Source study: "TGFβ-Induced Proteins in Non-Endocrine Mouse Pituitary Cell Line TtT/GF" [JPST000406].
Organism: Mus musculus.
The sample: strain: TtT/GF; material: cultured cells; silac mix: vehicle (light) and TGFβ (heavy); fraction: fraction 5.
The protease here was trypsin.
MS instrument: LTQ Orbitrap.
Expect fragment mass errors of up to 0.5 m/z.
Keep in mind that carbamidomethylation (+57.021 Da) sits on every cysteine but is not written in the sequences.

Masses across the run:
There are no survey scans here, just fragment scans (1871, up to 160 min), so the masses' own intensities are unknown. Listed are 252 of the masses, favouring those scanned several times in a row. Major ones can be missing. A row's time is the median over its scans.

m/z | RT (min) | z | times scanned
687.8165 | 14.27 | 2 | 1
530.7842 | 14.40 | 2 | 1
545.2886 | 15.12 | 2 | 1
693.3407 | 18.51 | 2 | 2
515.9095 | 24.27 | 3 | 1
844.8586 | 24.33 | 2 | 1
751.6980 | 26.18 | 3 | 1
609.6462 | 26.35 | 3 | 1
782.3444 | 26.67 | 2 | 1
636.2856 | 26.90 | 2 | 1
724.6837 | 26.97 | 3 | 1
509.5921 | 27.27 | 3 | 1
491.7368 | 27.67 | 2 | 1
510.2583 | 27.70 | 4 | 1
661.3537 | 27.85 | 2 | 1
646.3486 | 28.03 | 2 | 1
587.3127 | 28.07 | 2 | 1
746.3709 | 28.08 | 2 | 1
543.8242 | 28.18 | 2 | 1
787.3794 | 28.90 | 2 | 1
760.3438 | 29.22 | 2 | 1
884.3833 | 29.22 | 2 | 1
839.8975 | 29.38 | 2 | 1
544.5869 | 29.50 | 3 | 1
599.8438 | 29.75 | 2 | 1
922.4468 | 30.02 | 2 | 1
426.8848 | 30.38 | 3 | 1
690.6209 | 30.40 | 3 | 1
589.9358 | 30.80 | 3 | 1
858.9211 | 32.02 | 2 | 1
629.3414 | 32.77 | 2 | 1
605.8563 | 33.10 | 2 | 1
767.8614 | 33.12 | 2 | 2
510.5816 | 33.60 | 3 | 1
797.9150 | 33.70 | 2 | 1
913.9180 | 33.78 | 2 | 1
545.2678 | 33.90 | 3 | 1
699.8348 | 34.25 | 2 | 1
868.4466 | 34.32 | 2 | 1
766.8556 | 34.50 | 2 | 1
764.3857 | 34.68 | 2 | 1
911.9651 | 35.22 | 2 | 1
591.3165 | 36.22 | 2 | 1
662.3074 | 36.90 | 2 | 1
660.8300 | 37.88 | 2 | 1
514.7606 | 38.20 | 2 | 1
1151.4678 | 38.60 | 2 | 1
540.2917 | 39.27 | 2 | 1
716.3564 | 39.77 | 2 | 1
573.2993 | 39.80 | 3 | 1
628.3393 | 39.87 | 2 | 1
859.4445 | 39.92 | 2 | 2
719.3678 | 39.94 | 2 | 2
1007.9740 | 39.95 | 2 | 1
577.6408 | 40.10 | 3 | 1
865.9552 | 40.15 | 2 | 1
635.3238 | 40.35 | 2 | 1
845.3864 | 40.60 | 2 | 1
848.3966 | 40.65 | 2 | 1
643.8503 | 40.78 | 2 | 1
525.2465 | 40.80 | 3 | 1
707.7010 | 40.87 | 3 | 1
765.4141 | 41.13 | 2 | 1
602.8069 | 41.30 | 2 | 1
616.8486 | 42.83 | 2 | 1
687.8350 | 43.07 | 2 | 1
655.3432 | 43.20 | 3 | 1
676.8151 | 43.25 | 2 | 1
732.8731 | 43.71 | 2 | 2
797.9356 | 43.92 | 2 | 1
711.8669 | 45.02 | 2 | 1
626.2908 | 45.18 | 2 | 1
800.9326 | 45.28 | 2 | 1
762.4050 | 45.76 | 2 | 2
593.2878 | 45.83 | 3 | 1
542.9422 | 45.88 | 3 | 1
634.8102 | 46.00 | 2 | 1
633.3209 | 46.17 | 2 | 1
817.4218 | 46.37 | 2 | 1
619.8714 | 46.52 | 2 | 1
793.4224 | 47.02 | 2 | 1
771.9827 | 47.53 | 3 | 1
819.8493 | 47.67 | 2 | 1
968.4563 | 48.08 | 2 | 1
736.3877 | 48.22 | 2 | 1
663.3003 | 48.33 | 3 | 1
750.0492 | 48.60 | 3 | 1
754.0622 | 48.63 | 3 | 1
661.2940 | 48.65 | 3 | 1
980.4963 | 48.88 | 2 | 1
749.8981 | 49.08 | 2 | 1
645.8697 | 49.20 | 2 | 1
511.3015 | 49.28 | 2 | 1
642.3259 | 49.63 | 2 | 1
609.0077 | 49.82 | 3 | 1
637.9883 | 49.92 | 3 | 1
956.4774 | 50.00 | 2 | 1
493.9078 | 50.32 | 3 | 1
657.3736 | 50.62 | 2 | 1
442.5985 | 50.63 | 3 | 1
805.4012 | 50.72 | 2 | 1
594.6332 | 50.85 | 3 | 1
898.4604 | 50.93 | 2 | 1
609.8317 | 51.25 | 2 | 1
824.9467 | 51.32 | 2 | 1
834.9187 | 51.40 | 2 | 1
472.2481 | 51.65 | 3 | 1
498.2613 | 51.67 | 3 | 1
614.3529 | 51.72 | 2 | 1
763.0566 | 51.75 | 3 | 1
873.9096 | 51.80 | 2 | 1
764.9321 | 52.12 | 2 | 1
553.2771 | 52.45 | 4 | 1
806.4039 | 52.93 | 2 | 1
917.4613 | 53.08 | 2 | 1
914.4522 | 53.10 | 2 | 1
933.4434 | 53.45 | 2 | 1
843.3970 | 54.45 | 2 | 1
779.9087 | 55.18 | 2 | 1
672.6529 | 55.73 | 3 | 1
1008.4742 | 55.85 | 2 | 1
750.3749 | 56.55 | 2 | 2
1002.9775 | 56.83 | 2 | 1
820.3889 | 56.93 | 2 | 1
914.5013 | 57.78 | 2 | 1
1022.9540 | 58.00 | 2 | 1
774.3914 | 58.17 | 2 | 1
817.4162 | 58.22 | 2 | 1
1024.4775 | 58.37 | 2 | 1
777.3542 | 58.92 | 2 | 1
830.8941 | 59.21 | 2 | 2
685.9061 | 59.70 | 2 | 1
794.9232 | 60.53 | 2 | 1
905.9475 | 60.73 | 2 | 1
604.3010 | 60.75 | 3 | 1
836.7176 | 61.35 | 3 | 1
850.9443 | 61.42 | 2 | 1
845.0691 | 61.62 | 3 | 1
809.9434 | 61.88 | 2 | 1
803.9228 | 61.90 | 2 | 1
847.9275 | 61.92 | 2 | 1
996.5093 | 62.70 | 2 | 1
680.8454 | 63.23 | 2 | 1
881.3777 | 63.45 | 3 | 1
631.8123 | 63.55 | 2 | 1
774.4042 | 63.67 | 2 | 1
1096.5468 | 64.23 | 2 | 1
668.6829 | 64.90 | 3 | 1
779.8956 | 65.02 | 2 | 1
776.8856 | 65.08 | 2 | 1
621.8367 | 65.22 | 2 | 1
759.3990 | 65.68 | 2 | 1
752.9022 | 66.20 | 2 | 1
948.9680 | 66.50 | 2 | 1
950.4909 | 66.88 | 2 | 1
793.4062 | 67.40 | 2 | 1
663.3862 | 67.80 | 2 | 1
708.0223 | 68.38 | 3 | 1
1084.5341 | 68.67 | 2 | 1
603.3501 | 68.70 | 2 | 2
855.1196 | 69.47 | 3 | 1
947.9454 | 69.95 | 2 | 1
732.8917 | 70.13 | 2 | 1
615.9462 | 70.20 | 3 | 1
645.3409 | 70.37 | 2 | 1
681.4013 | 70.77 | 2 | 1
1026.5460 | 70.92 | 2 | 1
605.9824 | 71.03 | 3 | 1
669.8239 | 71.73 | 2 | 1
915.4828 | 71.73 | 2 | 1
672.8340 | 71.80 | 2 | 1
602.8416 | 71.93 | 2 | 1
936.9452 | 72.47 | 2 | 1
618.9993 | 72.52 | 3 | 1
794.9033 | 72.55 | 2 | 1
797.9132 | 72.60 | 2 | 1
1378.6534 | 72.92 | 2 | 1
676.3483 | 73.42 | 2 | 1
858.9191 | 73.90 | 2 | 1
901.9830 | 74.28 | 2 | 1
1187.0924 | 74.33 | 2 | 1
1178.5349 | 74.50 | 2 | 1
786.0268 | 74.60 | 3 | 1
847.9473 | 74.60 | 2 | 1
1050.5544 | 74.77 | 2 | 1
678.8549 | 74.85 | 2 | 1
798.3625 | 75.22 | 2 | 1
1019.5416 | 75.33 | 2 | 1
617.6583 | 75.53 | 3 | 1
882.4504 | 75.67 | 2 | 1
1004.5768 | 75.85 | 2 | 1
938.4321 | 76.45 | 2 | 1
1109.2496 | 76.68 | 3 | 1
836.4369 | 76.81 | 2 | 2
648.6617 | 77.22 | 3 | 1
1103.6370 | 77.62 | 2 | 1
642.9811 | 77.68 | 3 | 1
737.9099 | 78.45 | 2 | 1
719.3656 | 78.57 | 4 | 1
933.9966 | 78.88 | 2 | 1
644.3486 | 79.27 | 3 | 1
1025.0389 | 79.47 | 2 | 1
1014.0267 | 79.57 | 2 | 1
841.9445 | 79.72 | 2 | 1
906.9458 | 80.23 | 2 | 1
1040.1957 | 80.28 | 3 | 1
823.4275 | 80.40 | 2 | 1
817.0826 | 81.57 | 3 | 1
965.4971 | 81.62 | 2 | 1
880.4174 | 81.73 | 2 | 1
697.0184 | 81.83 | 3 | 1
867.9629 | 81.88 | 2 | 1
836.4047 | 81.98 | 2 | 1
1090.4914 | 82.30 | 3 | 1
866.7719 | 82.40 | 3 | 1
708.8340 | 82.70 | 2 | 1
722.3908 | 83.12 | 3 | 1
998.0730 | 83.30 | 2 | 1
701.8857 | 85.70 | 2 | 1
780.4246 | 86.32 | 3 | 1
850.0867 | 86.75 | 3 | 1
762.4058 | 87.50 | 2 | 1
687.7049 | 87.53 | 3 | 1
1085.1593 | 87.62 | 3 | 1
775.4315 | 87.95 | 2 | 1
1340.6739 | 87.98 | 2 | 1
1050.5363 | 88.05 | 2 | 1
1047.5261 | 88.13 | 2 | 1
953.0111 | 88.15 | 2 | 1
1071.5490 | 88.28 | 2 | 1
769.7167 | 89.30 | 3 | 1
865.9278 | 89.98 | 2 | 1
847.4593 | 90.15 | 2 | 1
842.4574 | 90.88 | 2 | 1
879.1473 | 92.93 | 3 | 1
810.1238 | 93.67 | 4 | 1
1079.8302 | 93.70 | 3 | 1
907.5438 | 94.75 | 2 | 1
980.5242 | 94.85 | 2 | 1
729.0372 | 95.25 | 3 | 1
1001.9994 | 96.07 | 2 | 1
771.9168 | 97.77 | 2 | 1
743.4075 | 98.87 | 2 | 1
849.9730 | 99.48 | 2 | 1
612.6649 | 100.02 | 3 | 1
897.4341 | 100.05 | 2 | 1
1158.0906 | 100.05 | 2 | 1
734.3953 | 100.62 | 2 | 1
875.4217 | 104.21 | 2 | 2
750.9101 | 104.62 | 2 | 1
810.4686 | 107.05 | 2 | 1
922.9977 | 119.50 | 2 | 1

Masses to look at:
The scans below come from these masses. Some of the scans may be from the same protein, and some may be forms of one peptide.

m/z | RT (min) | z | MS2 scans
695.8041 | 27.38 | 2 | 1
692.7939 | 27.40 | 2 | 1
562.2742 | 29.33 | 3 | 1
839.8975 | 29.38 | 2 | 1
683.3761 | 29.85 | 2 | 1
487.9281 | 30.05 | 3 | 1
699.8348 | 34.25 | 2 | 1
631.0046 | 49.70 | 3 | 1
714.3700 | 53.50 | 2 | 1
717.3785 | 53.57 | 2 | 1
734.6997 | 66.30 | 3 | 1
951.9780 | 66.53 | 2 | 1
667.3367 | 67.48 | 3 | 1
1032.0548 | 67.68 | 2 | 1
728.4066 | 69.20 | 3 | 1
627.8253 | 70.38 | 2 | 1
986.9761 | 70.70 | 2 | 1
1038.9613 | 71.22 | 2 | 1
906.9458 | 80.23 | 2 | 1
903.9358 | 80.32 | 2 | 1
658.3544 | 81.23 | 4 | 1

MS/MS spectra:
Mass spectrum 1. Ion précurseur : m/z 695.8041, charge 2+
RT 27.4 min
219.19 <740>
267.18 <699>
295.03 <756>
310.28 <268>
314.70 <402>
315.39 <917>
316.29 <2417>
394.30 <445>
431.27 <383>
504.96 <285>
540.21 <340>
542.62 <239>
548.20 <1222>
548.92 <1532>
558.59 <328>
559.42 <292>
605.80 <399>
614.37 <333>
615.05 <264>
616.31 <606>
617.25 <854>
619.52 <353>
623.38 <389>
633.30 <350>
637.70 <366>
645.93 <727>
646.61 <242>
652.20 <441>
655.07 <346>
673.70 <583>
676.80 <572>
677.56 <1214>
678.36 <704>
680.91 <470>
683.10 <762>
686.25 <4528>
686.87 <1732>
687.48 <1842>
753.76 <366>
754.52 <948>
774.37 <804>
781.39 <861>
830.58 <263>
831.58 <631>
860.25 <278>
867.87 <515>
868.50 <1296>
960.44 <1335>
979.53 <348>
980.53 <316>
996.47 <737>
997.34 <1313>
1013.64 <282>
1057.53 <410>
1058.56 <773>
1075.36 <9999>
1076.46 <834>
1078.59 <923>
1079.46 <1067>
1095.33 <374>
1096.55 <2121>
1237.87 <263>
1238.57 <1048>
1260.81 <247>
Putative IDs:
1. YMVENHGEDYK(+6) 99%
Source protein: Nucleolar protein 16 (Nop16, Q9CPT5)
Fragment ions: 1075.36 b9+, 316.29 y2+, 1096.55 y9+, 686.87 parent-H2O++, 548.92 y9++, 960.44 b8+, 997.34 y8+, 868.50 y7+, 1079.46 y9-NH3+, 1238.57 b10+, 754.52 y6+, 1078.59 y9-H2O+, 617.25 y5+, 1076.46 b9+ isotope, 774.37 b6+, 1058.56 b9-NH3+, 295.03 b2+, 267.18 a2+, 831.58 b7+, 394.30 b3+, 1057.53 b9-H2O+, 431.27 y3+, 979.53 y8-H2O+, 614.37 y10++

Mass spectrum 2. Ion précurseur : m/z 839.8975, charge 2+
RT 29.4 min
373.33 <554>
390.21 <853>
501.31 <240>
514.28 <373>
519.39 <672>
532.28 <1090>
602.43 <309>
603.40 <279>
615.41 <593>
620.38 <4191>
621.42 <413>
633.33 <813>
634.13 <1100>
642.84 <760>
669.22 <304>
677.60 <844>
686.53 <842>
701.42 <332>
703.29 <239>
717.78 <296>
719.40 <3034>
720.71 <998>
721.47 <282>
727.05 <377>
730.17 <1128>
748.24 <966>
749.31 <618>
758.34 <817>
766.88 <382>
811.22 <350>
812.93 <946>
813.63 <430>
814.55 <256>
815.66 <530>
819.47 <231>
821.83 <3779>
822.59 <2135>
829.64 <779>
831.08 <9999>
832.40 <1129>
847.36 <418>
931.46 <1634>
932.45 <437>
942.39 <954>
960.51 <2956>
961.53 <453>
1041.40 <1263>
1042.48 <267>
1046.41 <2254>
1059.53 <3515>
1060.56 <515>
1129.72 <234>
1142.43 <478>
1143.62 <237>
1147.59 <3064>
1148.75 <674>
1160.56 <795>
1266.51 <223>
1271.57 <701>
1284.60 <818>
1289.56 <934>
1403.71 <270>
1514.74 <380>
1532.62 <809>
Putative IDs:
1. YGSSHTDVIVTENEK 99%
Source protein: Delta-1-pyrroline-5-carboxylate synthase (Aldh18a1, Q9Z110)
Fragment ions: 831.08 parent-H2O++, 620.38 y5+, 1059.53 b10+, 1147.59 y10+, 719.40 y6+, 960.51 b9+, 1046.41 y9+, 931.46 y8+, 1041.40 b10-H2O+, 832.40 y7+, 730.17 y13++ or b7-H2O+, 532.28 b5+, 748.24 b7+, 942.39 b9-H2O+, 1289.56 b12+, 390.21 y3+, 686.53 y12++, 1284.60 y11+, 633.33 b6+, 1532.62 b14+, 1160.56 b11+, 642.84 y11++, 1271.57 b12-H2O+, 1148.75 y10+ isotope, 1060.56 b10+ isotope, 961.53 b9+ isotope, 847.36 b8+, 621.42 y5+ isotope, 766.88 b14++, 1514.74 b14-H2O+, 514.28 b5-H2O+, 701.42 y6-H2O+, 1403.71 b13+, 1042.48 b10-H2O+ isotope, 501.31 y4-H2O+, 1129.72 y10-H2O+

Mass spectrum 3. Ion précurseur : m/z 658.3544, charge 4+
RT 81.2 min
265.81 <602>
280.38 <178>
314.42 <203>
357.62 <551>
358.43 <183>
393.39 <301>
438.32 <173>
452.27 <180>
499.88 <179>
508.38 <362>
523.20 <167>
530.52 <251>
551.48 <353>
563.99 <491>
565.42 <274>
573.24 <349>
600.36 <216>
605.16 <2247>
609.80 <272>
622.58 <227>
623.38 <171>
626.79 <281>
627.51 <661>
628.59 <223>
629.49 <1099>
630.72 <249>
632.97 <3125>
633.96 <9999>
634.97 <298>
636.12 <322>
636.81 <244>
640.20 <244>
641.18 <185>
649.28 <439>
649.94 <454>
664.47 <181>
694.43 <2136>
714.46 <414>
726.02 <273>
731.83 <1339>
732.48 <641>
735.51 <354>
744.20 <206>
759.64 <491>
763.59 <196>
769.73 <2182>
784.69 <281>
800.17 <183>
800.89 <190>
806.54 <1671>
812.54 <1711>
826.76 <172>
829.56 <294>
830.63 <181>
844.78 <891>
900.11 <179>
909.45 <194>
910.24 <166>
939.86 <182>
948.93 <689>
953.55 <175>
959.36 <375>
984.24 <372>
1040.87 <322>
Putative IDs:
1. VPQLLIAPFK(+6)EEDEWDSPHIVR(+6) 99%
Source protein: Prolyl 4-hydroxylase subunit alpha-2 (P4ha2, Q60716)
Fragment ions: 632.97 y15+++, 769.73 y19+++, 694.43 y17+++, 812.54 y7-NH3+ or y20+++, 806.54 y20-H2O+++ or y20-NH3+++, 731.83 y18+++, 844.78 y21+++, 627.51 y5+, 759.64 y12++, 714.46 y6+, 984.24 y16++, 735.51 b7+, 551.48 b5+, 1040.87 y17++, 393.39 y3+, 829.56 y7+, 530.52 y4+, 628.59 y5+ isotope, 744.20 b13++, 830.63 y7+ isotope

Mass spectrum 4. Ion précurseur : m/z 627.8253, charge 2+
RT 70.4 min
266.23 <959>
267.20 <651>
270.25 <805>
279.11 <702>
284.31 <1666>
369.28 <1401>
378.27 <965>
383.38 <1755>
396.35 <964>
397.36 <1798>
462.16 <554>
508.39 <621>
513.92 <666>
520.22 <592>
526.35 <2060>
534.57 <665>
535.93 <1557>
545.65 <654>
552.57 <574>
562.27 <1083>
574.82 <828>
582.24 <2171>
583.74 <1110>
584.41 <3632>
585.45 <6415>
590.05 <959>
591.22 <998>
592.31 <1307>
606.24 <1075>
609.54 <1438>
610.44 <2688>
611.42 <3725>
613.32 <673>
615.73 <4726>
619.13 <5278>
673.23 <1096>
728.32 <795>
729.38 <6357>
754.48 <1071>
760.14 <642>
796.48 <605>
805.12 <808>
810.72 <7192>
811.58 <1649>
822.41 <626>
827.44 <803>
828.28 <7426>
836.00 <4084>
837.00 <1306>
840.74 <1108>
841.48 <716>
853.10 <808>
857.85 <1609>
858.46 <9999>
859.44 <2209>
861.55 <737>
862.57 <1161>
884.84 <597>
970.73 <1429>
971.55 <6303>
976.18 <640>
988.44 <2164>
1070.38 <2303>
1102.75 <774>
Putative IDs:
1. SPVIEFWENK(+6) 99%
Source protein: Sodium- and chloride-dependent creatine transporter 1 (Slc6a8, Q8VBW1)
Fragment ions: 858.46 y6+, 729.38 y5+, 971.55 y7+, 619.13 parent-H2O++, 584.41 y9++, 582.24 y4+, 988.44 b8+, 526.35 b5+, 397.36 b4+, 284.31 b3+, 535.93 y8++, 369.28 a4+, 378.27 y3-H2O+, 396.35 y3+, 266.23 b3-H2O+, 508.39 b5-H2O+

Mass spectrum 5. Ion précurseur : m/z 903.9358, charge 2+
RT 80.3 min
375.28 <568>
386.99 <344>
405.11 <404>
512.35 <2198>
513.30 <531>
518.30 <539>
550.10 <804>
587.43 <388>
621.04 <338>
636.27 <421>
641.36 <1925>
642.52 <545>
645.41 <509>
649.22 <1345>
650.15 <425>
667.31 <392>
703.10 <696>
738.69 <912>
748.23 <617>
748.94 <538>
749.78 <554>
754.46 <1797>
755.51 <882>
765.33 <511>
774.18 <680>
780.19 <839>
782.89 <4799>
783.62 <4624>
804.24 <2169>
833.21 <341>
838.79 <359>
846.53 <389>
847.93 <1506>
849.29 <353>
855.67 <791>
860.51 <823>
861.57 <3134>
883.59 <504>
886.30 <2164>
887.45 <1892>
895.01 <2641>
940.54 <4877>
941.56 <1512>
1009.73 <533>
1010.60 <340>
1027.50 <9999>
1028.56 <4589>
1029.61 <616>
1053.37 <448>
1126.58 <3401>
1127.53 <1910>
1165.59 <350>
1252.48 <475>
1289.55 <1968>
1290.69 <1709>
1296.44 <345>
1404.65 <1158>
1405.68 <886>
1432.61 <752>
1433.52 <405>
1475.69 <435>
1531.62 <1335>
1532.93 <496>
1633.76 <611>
Putative IDs:
1. ISMADYVSGELEHVTR 99%
Source protein: ATP-dependent 6-phosphofructokinase, liver type (Pfkl, P12382)
Fragment ions: 1027.50 y9+, 940.54 y8+, 1028.56 y9+ isotope, 1126.58 y10+, 895.01 parent-H2O++, 512.35 y4+, 804.24 y14++, 1289.55 y11+, 641.36 y5+, 1127.53 y10+ isotope, 754.46 y6+, 1290.69 y11+ isotope, 941.56 y8+ isotope, 1531.62 b14+, 1404.65 y12+, 738.69 y13++, 1405.68 y12+ isotope, 755.51 y6+ isotope, 780.19 b7+, 1432.61 b13+, 375.28 y3+, 642.52 y5+ isotope, 518.30 b5+, 513.30 y4+ isotope, 645.41 y11++, 883.59 y7+, 1053.37 b10+, 1475.69 y13+, 636.27 y11-H2O++, 1433.52 b13+ isotope, 849.29 b8-H2O+

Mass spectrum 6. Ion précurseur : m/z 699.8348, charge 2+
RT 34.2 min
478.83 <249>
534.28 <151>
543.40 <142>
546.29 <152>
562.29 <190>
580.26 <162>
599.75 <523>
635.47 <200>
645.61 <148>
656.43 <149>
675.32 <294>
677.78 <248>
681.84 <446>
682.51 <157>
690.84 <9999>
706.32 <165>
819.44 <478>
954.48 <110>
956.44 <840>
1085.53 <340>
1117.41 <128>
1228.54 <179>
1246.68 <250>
Putative IDs:
1. EALEHLCTYEK(+6) 99%
Source protein: N-alpha-acetyltransferase 15, NatA auxiliary subunit (Naa15, Q80UM3)
Fragment ions: 690.84 parent-H2O++, 956.44 y7+, 599.75 y9++, 819.44 y6+, 1085.53 y8+, 675.32 b6-H2O+, 1246.68 b10+, 478.83 y7++, 562.29 b5-H2O+, 1228.54 b10-H2O+, 580.26 b5+, 546.29 y4+, 954.48 b8+

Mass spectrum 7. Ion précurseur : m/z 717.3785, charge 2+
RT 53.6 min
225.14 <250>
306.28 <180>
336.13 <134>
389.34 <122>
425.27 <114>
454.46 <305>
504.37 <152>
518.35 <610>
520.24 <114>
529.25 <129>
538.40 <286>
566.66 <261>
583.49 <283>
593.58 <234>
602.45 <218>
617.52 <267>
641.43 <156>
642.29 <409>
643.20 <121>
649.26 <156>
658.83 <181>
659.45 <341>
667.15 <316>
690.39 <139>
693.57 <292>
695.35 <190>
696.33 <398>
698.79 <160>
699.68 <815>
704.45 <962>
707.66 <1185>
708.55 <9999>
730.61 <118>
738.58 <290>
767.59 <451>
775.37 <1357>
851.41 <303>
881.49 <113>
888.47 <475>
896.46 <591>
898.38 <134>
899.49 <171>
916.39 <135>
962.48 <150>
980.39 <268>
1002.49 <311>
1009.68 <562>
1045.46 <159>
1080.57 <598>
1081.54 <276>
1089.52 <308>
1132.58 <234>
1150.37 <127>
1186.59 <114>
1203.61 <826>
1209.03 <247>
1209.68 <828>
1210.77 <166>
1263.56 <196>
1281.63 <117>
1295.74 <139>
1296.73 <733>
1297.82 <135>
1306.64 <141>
Putative IDs:
1. HSEALEALETSIK(+6) 99%
Source protein: FERM, ARHGEF and pleckstrin domain-containing protein 1 (Farp1, F8VPU2)
Fragment ions: 708.55 parent-H2O++, 1209.68 y11+, 1296.73 y12+, 1080.57 y10+, 896.46 y8+, 1009.68 y9+, 767.59 y7+, 696.33 y6+, 667.15 b6+, 454.46 y4+, 851.41 b8+, 738.58 b7+, 538.40 b5+, 583.49 y5+, 980.39 b9+, 225.14 b2+, 1210.77 y11+ isotope, 1297.82 y12+ isotope

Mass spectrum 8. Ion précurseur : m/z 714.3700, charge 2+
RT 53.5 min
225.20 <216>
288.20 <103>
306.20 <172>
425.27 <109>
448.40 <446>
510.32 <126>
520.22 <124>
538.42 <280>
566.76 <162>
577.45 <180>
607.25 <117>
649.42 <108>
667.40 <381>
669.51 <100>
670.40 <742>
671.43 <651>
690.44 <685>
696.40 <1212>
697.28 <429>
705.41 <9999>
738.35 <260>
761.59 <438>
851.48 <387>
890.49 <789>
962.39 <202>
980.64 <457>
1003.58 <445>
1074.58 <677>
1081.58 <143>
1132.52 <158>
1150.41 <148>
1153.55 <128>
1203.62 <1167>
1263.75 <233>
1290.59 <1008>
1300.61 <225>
Relative to scan 7, the neutral mass is about 6.02 Da lighter. The peaks in common include that scan's b2+, b5+, b6+, b7+, b8+ and b9+. Moved by the same mass: that scan's y4+ to 448.40, y5+ to 577.45, y6+ to 690.44, y7+ to 761.59, y8+ to 890.49.
Putative IDs:
1. HSEALEALETSIK 99%
Source protein: FERM, ARHGEF and pleckstrin domain-containing protein 1 (Farp1, F8VPU2)
Fragment ions: 705.41 parent-H2O++, 1203.62 y11+, 1290.59 y12+, 890.49 y8+, 690.44 y6+, 1074.58 y10+, 980.64 b9+, 448.40 y4+, 1003.58 y9+, 761.59 y7+, 851.48 b8+, 667.40 b6+, 538.42 b5+, 738.35 b7+, 1263.75 b12-H2O+, 225.20 b2+, 962.39 b9-H2O+, 577.45 y5+, 1081.58 b10+, 425.27 b4+

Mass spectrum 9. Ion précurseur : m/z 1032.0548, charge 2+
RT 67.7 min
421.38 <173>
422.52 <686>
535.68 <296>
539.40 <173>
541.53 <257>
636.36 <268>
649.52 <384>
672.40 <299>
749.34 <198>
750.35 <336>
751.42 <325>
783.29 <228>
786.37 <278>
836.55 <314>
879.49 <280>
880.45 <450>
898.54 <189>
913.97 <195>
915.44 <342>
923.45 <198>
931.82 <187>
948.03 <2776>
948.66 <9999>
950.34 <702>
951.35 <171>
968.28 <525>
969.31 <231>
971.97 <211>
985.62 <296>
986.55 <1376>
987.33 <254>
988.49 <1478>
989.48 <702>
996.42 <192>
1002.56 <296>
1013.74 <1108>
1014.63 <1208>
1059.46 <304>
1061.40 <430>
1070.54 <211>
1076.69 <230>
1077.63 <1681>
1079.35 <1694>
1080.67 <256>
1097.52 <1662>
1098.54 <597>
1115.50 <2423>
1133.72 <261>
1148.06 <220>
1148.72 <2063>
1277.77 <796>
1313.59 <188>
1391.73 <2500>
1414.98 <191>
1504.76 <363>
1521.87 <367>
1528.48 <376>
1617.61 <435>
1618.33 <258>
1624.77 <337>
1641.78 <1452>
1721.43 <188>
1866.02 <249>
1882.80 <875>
Putative IDs:
1. ASSSILINEAEPTTNIQIR(+6) 99%
Source protein: NSFL1 cofactor p47 (Nsfl1c, Q9CZ44)
Fragment ions: 948.66 y8+, 1391.73 y12+, 1115.50 b11+, 1148.72 y10+, 1077.63 y9+, 1097.52 b11-H2O+, 1641.78 b16+, 986.55 b10+, 1882.80 b18+, 1277.77 y11+, 422.52 y3+, 649.52 y5+, 1504.76 y13+, 915.44 b9+, 1624.77 b16-NH3+, 750.35 y6+, 672.40 b7+, 786.37 b8+, 1866.02 b18-NH3+, 898.54 b9-NH3+, 1313.59 b13+

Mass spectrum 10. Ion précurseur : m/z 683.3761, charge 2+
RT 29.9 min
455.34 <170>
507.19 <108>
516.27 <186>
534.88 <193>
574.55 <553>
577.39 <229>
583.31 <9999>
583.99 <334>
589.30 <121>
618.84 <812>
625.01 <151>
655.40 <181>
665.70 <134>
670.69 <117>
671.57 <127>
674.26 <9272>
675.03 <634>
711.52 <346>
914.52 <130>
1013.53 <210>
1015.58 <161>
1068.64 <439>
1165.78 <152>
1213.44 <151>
Putative IDs:
1. EAPPMEK(+6)PEVVK(+6) 99%
Source protein: Small ribosomal subunit protein uS19 (Rps15, P62843)
Fragment ions: 583.31 y10++, 674.26 parent-H2O++, 618.84 y11++, 574.55 y10-H2O++, 1068.64 y9+, 711.52 y6+, 577.39 y5+

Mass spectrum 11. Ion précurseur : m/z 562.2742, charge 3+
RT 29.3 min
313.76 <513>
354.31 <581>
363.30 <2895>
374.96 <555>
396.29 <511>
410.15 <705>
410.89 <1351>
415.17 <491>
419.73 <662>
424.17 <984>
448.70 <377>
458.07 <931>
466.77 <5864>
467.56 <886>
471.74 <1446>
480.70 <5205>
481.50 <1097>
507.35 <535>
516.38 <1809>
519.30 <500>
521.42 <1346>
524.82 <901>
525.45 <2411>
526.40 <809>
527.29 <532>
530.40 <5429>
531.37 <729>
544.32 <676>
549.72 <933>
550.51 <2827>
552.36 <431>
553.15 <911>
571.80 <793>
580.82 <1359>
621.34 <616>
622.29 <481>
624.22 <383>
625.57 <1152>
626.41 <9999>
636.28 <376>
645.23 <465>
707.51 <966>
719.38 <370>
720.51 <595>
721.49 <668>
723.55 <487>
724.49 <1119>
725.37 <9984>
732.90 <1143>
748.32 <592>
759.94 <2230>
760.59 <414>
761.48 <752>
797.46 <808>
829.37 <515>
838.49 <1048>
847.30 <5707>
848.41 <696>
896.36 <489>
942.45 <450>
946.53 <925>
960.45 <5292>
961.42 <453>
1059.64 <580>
Compared with scan 2, this peptide measures about 6.02 Da heavier. Shared peaks include scan 2's b7+, b8+, b9+ and b10+. Shifted by that mass: scan 2's y3+ to 396.29, y5+ to 626.41, y6+ to 725.37, y7+ to 838.49.
Putative IDs:
1. YGSSHTDVIVTENEK(+6) 99%
Source protein: Delta-1-pyrroline-5-carboxylate synthase (Aldh18a1, Q9Z110)
Fragment ions: 626.41 y5+, 725.37 y6+, 847.30 b8+, 530.40 b10++, 960.45 b9+, 480.70 b9++, 363.30 y6++, 471.74 b9-H2O++, 580.82 b11++, 410.89 y7-H2O++, 521.42 b10-H2O++, 732.90 y13++, 838.49 y7+, 424.17 b8++, 761.48 y14++, 848.41 b8+ isotope, 419.73 y7++, 748.32 b7+, 1059.64 b10+, 507.35 y4-H2O+, 829.37 b8-H2O+, 313.76 y5++, 396.29 y3+, 961.42 b9+ isotope, 942.45 b9-H2O+

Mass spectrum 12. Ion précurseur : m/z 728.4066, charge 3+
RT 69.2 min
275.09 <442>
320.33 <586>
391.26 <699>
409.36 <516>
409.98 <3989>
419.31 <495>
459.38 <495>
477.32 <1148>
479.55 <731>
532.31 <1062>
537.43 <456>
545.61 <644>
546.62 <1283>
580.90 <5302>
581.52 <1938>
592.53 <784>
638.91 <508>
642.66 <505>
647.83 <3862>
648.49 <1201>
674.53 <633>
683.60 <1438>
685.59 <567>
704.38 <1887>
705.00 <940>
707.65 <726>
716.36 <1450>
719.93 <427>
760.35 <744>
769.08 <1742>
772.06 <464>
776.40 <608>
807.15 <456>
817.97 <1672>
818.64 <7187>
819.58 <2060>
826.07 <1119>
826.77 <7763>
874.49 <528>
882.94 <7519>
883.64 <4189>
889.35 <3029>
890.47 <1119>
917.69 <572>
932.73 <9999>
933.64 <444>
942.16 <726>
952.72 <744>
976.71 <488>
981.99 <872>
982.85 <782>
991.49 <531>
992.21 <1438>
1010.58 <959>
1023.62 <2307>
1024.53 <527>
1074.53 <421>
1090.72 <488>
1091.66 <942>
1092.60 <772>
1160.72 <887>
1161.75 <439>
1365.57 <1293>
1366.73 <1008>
Putative IDs:
1. YGVVLDEIK(+6)PSSAPELQAVR(+6) 99%
Source protein: Coatomer subunit epsilon (Cope, O89079)
Fragment ions: 932.73 y17++, 826.77 y15++, 882.94 y16++, 818.64 y7+, 580.90 y11++, 409.98 y7++, 647.83 b12++ or y12++, 889.35 y8+ or b8+, 1023.62 b9+, 819.58 y7+ isotope, 704.38 y13++ or y6-NH3+, 769.08 y14++, 683.60 b13++, 1365.57 b13+, 532.31 b5+ or y10++, 1366.73 b13+ isotope, 1010.58 y19++, 1160.72 y11+, 981.99 y18++, 592.53 y5+, 952.72 b18++, 391.26 a4+, 776.40 b7+, 320.33 b3+, 1024.53 b9+ isotope, 419.31 b4+, 976.71 y9+, 1161.75 y11+ isotope

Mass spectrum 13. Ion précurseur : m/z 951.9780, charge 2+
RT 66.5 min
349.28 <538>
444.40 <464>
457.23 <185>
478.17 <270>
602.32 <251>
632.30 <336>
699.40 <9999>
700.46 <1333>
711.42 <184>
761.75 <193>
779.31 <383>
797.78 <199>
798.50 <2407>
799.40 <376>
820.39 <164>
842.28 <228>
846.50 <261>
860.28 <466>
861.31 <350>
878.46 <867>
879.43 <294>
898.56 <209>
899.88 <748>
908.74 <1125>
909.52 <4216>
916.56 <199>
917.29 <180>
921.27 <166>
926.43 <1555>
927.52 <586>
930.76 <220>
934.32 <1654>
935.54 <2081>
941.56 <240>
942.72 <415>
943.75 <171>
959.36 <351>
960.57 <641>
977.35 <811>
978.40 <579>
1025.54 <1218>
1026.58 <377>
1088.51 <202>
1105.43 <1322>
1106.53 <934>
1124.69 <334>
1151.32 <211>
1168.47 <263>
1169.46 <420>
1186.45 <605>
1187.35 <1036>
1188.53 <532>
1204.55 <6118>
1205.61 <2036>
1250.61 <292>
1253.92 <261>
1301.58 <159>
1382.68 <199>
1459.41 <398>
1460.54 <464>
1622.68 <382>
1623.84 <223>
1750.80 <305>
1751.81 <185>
Putative IDs:
1. NASTFEEVVQVPSAYQK(+6) 99%
Source protein: Src substrate cortactin (Cttn, Q60598)
Fragment ions: 699.40 y6+, 1204.55 b11+, 909.52 y8-NH3+, 798.50 y7+, 1205.61 b11+ isotope, 926.43 y8+, 700.46 y6+ isotope, 1105.43 b10+, 1025.54 y9+, 1187.35 b11-NH3+, 1106.53 b10+ isotope, 878.46 b8+, 977.35 b9+, 960.57 b9-NH3+, 1186.45 b11-H2O+, 927.52 y8+ isotope, 978.40 b9+ isotope, 1188.53 b11-NH3+ isotope, 860.28 b8-H2O+, 444.40 y3+, 779.31 b7+, 1622.68 b15+, 1026.58 y9+ isotope, 799.40 y7+ isotope, 959.36 b9-H2O+, 632.30 b6-H2O+, 1124.69 y10+, 1750.80 b16+, 879.43 b8+ isotope, 602.32 y5+, 1623.84 b15+ isotope, 1088.51 b10-NH3+, 1751.81 b16+ isotope, 1301.58 b12+

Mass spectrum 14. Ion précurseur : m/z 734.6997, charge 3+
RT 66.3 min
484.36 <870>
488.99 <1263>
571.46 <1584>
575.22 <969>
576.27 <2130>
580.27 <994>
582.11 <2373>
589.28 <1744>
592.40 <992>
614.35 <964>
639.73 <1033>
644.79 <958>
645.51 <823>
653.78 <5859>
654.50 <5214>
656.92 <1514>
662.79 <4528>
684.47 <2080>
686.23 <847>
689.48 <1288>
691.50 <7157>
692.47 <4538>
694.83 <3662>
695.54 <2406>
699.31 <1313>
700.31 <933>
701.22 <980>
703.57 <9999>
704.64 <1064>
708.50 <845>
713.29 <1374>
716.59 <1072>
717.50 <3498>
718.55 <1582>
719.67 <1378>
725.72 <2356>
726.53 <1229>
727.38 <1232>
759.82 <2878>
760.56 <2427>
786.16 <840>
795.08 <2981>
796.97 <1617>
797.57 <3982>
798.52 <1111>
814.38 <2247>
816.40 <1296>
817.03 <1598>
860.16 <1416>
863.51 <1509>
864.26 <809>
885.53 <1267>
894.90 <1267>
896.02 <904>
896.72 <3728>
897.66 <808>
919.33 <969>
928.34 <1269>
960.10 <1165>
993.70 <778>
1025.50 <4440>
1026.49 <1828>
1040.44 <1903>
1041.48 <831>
Putative IDs:
1. TDMEHLSPEHEVILSSMIK(+6) 99%
Source protein: RAB11-binding protein RELCH (Relch, Q148V7)
Fragment ions: 703.57 b12++, 653.78 b11++, 662.79 y17+++, 1025.50 b18++ or y9+, 797.57 y7+, 896.72 y8+, 795.08 y14++, 759.82 b13++, 582.11 y10++, 814.38 b7+, 684.47 y6+, 1040.44 b9+, 589.28 b10++, 571.46 y5+, 863.51 y15++, 860.16 b15++, 816.40 b14++, 928.34 y16++, 727.38 b6+, 798.52 y7+ isotope, 614.35 b5+, 484.36 y4+, 1041.48 b9+ isotope, 897.66 y8+ isotope, 993.70 y17++

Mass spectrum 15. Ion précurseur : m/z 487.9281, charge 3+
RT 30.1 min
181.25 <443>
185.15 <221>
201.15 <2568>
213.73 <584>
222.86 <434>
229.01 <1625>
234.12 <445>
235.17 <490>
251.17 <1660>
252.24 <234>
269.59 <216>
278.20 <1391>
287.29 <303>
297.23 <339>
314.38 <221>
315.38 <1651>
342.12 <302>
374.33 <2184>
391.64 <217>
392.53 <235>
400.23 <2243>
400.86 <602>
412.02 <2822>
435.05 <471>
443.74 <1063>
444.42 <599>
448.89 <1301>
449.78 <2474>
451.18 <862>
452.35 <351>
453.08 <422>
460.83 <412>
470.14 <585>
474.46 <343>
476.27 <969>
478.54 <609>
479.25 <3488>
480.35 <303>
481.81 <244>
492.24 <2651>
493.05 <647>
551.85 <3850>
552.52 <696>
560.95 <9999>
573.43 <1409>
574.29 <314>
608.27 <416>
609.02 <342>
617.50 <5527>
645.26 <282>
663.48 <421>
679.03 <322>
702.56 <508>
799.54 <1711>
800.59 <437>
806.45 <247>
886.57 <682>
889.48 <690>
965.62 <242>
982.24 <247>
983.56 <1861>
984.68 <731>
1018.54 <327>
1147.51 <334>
Putative IDs:
1. DLLHPSPEEEK(+6)R(+6) 99%
Source protein: Small ribosomal subunit protein eS27 (Rps27, Q6ZWU9)
Fragment ions: 560.95 y9++, 617.50 y10++, 551.85 y9-H2O++, 479.25 b4+, 412.02 y10+++, 492.24 y8++, 201.15 a2+, 449.78 y11+++, 400.23 y6++, 374.33 y9+++, 983.56 y8+, 799.54 y6+, 315.38 y2+, 573.43 y4+, 443.74 y7++, 984.68 y8+ isotope, 889.48 b8+, 886.57 y7+, 444.42 y3+, 702.56 y5+, 181.25 y1+, 800.59 y6+ isotope, 222.86 y3++, 663.48 b6+, 1147.51 b10+, 1018.54 b9+, 287.29 y4++, 480.35 b4+ isotope

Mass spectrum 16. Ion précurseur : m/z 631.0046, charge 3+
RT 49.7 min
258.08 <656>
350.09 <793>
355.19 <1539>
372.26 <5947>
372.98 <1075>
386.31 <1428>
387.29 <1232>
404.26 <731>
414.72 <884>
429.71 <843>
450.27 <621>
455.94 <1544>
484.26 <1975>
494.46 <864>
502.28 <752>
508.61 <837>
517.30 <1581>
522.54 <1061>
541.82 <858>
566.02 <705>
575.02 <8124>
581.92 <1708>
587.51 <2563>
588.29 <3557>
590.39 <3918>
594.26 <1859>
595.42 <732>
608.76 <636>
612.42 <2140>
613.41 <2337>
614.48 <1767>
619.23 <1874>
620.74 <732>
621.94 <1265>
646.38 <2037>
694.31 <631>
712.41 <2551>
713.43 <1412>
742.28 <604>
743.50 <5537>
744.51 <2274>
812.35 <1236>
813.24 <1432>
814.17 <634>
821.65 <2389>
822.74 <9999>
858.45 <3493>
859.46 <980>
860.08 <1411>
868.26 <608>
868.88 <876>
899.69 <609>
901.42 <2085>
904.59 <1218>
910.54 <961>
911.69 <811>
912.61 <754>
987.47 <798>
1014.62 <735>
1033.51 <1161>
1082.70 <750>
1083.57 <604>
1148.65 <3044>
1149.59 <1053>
Putative IDs:
1. LK(+6)PQENGMEDPPVSLPK(+6) 99%
Source protein: Nucleolar protein 56 (Nop56, Q9D6Z1)
Fragment ions: 822.74 y15++, 575.02 b10++, 372.26 y7++, 743.50 y7+, 588.29 y11++, 858.45 y8+, 1148.65 b10+, 712.41 b13-H2O++, 821.65 b15++, 744.51 y7+ isotope, 646.38 y6+, 517.30 b9++, 904.59 b8+, 1033.51 b9+, 1149.59 b10+ isotope, 859.46 y8+ isotope, 494.46 y9++, 429.71 y8++, 987.47 y9+, 450.27 y4+

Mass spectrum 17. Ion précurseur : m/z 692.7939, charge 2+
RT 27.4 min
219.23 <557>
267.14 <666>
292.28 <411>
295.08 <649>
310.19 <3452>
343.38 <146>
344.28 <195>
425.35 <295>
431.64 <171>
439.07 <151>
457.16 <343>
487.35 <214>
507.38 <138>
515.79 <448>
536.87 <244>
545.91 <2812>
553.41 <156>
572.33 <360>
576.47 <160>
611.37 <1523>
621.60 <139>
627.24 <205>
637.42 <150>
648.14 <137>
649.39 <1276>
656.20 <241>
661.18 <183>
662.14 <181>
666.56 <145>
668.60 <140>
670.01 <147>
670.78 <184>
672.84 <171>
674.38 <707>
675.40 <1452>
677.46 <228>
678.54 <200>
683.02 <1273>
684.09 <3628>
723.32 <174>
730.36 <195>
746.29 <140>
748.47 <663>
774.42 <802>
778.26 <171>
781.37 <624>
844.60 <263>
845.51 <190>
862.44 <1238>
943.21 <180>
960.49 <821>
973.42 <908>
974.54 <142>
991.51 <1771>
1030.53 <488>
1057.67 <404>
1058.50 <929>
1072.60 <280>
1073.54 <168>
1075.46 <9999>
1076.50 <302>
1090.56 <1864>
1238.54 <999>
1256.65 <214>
Against scan 1, this peptide measures about 6.02 Da lighter. The peaks in common include that scan's b2+, b6+, b8+, b9+ and b10+. Moved by the same mass: scan 1's y2+ to 310.19, y3+ to 425.35, y5+ to 611.37, y6+ to 748.47, y7+ to 862.44.
Putative IDs:
1. YMVENHGEDYK 99%
Source protein: Nucleolar protein 16 (Nop16, Q9CPT5)
Fragment ions: 1075.46 b9+, 684.09 parent-H2O++, 310.19 y2+, 545.91 y9++, 1090.56 y9+, 991.51 y8+, 611.37 y5+, 862.44 y7+, 1238.54 b10+, 1058.50 b9-NH3+, 973.42 y8-H2O+, 960.49 b8+, 774.42 b6+, 267.14 a2+, 748.47 y6+, 295.08 b2+, 292.28 y2-H2O+, 1076.50 b9+ isotope, 425.35 y3+, 1072.60 y9-H2O+, 536.87 y9-H2O++, 487.35 y8-H2O++

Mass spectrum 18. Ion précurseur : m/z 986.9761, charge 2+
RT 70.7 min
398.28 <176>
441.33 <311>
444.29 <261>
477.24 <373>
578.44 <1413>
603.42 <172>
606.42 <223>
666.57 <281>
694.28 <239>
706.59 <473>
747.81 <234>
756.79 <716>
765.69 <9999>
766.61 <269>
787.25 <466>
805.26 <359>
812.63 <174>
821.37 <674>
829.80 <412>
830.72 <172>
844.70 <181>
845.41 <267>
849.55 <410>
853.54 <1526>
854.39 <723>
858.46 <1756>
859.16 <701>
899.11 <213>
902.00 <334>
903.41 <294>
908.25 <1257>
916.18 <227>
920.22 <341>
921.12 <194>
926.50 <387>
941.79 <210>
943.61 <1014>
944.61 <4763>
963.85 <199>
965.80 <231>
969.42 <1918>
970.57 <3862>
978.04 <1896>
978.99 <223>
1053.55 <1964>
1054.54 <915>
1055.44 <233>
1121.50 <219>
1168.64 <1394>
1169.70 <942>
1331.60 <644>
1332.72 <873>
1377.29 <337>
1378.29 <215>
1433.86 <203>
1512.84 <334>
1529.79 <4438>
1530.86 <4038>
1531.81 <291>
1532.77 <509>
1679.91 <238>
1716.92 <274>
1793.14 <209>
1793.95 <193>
Putative IDs:
1. GTVGEPTYDAEFQHFLR(+6) 99%
Source protein: Cytoplasmic dynein 1 heavy chain 1 (Dync1h1, Q9JHU4)
Fragment ions: 765.69 y12++, 1529.79 y12+, 1530.86 y12+ isotope, 1053.55 y8+, 978.04 parent-H2O++, 858.46 y14++, 853.54 y6+, 578.44 y4+, 1168.64 y9+, 908.25 y15++, 1169.70 y9+ isotope, 1054.54 y8+ isotope, 854.39 y6+ isotope, 1331.60 y10+, 1532.77 b14+, 706.59 y5+, 849.55 y14-H2O++, 1512.84 y12-NH3+, 441.33 y3+, 903.41 b9-NH3+, 666.57 y10++, 444.29 b5+, 1679.91 b15+

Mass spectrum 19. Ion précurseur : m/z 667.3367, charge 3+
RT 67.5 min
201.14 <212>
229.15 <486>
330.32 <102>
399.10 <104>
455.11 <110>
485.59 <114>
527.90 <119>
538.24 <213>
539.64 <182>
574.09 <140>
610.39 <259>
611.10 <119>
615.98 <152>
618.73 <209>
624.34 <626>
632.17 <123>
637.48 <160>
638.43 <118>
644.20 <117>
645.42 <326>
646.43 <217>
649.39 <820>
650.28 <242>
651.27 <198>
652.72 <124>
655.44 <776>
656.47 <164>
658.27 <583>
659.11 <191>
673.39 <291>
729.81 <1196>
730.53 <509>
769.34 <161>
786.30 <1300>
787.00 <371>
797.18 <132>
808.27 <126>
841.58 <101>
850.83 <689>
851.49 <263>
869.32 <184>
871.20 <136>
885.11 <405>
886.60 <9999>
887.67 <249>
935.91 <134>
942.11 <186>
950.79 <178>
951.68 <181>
Putative IDs:
1. VEAELLPQCWEQINHK(+6) 99%
Source protein: RAB11-binding protein RELCH (Relch, Q148V7)
Fragment ions: 886.60 y14++, 786.30 y12++, 729.81 y11++, 655.44 b6+, 850.83 y13++, 229.15 b2+, 645.42 y5+, 673.39 y10++, 201.14 a2+, 656.47 b6+ isotope

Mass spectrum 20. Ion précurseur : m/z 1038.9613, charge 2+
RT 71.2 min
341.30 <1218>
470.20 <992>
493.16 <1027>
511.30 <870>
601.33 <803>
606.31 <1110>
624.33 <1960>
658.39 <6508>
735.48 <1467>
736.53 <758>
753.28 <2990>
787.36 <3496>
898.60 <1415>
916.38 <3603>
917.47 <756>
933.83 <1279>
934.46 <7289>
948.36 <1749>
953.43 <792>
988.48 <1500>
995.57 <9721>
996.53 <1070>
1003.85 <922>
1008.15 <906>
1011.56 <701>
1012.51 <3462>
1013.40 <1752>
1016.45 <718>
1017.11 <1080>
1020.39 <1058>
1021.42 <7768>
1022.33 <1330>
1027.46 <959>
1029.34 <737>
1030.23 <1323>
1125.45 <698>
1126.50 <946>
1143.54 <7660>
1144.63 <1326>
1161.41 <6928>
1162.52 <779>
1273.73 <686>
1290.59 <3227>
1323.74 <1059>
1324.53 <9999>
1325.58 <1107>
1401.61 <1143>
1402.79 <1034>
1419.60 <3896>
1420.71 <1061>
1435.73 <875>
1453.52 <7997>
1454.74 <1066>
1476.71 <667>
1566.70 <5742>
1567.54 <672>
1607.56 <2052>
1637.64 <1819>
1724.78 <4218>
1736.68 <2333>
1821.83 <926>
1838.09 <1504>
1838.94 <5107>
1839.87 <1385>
Putative IDs:
1. THNSALEYNIFEGMECR(+6) 99%
Source protein: Dihydropyrimidinase-related protein 2 (Dpysl2, O08553)
Fragment ions: 1324.53 y10+, 1453.52 y11+, 1143.54 b10+, 934.46 y7+, 1161.41 y9+, 658.39 y5+, 1566.70 y12+, 1838.94 y15+, 1724.78 y14+, 1419.60 b12+, 916.38 b8+, 787.36 y6+, 1012.51 b9-H2O+, 1290.59 b11+, 753.28 b7+, 1736.68 b15+, 1607.56 b14+, 624.33 b6+, 1637.64 y13+, 988.48 y16++, 1839.87 y15+ isotope, 1144.63 b10+ isotope, 1030.23 parent-H2O++, 341.30 y2+, 1401.61 b12-H2O+, 606.31 b6-H2O+, 1325.58 y10+ isotope, 1420.71 b12+ isotope, 1402.79 b12-H2O+ isotope, 493.16 b5-H2O+, 470.20 y3+, 1126.50 b10-NH3+, 1821.83 y15-NH3+, 511.30 b5+, 601.33 y4+, 1162.52 y9+ isotope, 917.47 b8+ isotope, 1029.34 y8-H2O+, 1125.45 b10-H2O+, 1273.73 b11-NH3+, 1567.54 y12+ isotope, 1476.71 b13+

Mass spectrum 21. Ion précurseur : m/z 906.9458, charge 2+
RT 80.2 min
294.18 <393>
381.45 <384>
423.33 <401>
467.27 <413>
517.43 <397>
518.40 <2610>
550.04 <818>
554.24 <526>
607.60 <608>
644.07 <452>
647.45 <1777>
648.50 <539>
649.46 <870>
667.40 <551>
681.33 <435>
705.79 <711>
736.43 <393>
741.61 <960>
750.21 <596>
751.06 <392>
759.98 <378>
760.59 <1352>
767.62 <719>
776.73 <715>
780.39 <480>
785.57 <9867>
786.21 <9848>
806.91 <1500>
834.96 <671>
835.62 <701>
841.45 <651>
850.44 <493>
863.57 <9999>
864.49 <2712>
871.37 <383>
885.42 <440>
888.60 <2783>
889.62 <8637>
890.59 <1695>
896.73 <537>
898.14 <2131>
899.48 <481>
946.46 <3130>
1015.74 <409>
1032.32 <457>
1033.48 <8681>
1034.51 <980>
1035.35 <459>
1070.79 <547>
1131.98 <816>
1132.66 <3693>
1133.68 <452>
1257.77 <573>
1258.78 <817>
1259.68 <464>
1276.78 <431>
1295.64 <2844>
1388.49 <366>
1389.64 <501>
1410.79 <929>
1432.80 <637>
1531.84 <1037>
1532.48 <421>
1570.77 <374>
Against scan 5, this peptide measures about 6.02 Da heavier. Recurring here: that scan's b7+, b13+ and b14+. Shifted by that mass: scan 5's y3+ to 381.45, y5+ to 647.45, y6+ to 760.59, y7+ to 889.62, y8+ to 946.46.
Putative IDs:
1. ISMADYVSGELEHVTR(+6) 99%
Source protein: ATP-dependent 6-phosphofructokinase, liver type (Pfkl, P12382)
Fragment ions: 1033.48 y9+, 889.62 y7+, 1132.66 y10+, 946.46 y8+, 1295.64 b12+ or y11+, 518.40 y4+ or b5+, 898.14 parent-H2O++, 647.45 y5+, 890.59 y7+ isotope, 806.91 y14++, 760.59 y6+, 1531.84 b14+, 1034.51 y9+ isotope, 741.61 y13++, 1410.79 y12+, 1432.80 b13+, 780.39 b7+, 1133.68 y10+ isotope, 681.33 b6+, 1015.74 y9-H2O+, 517.43 y9++, 381.45 y3+

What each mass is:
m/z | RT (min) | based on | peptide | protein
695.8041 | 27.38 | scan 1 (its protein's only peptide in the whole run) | YMVENHGEDYK(+6) | Nop16 (rests on one peptide)
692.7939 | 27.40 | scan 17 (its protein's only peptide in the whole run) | YMVENHGEDYK | Nop16 (rests on one peptide)
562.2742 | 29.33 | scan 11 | YGSSHTDVIVTENEK(+6) | Aldh18a1
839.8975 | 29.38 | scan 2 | YGSSHTDVIVTENEK | Aldh18a1
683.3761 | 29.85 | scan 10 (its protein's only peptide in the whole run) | EAPPMEK(+6)PEVVK(+6) | Rps15 (rests on one peptide)
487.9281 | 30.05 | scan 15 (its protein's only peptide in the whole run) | DLLHPSPEEEK(+6)R(+6) | Rps27 (rests on one peptide)
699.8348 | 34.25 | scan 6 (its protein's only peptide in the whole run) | EALEHLCTYEK(+6) | Naa15 (rests on one peptide)
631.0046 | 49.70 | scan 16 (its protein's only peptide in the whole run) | LK(+6)PQENGMEDPPVSLPK(+6) | Nop56 (rests on one peptide)
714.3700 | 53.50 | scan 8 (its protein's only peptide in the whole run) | HSEALEALETSIK | Farp1 (rests on one peptide)
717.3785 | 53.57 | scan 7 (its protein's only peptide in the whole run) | HSEALEALETSIK(+6) | Farp1 (rests on one peptide)
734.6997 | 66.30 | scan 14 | TDMEHLSPEHEVILSSMIK(+6) | Relch
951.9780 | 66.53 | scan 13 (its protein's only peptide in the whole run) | NASTFEEVVQVPSAYQK(+6) | Cttn (rests on one peptide)
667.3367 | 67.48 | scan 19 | VEAELLPQCWEQINHK(+6) | Relch
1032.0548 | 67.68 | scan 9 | ASSSILINEAEPTTNIQIR(+6) | Nsfl1c
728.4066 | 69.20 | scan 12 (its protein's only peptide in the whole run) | YGVVLDEIK(+6)PSSAPELQAVR(+6) | Cope (rests on one peptide)
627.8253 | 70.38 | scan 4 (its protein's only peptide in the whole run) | SPVIEFWENK(+6) | Slc6a8 (rests on one peptide)
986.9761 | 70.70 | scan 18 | GTVGEPTYDAEFQHFLR(+6) | Dync1h1
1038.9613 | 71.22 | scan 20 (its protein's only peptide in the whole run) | THNSALEYNIFEGMECR(+6) | Dpysl2 (rests on one peptide)
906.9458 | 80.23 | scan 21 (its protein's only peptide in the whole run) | ISMADYVSGELEHVTR(+6) | Pfkl (rests on one peptide)
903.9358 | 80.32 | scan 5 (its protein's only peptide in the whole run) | ISMADYVSGELEHVTR | Pfkl (rests on one peptide)
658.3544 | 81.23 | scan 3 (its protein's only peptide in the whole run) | VPQLLIAPFK(+6)EEDEWDSPHIVR(+6) | P4ha2 (rests on one peptide)

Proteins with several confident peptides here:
- Scans 14 and 19: 2 peptides of RAB11-binding protein RELCH (Relch, Q148V7). These scans cover residues 597-612 and 1143-1161 of its 1216 residues.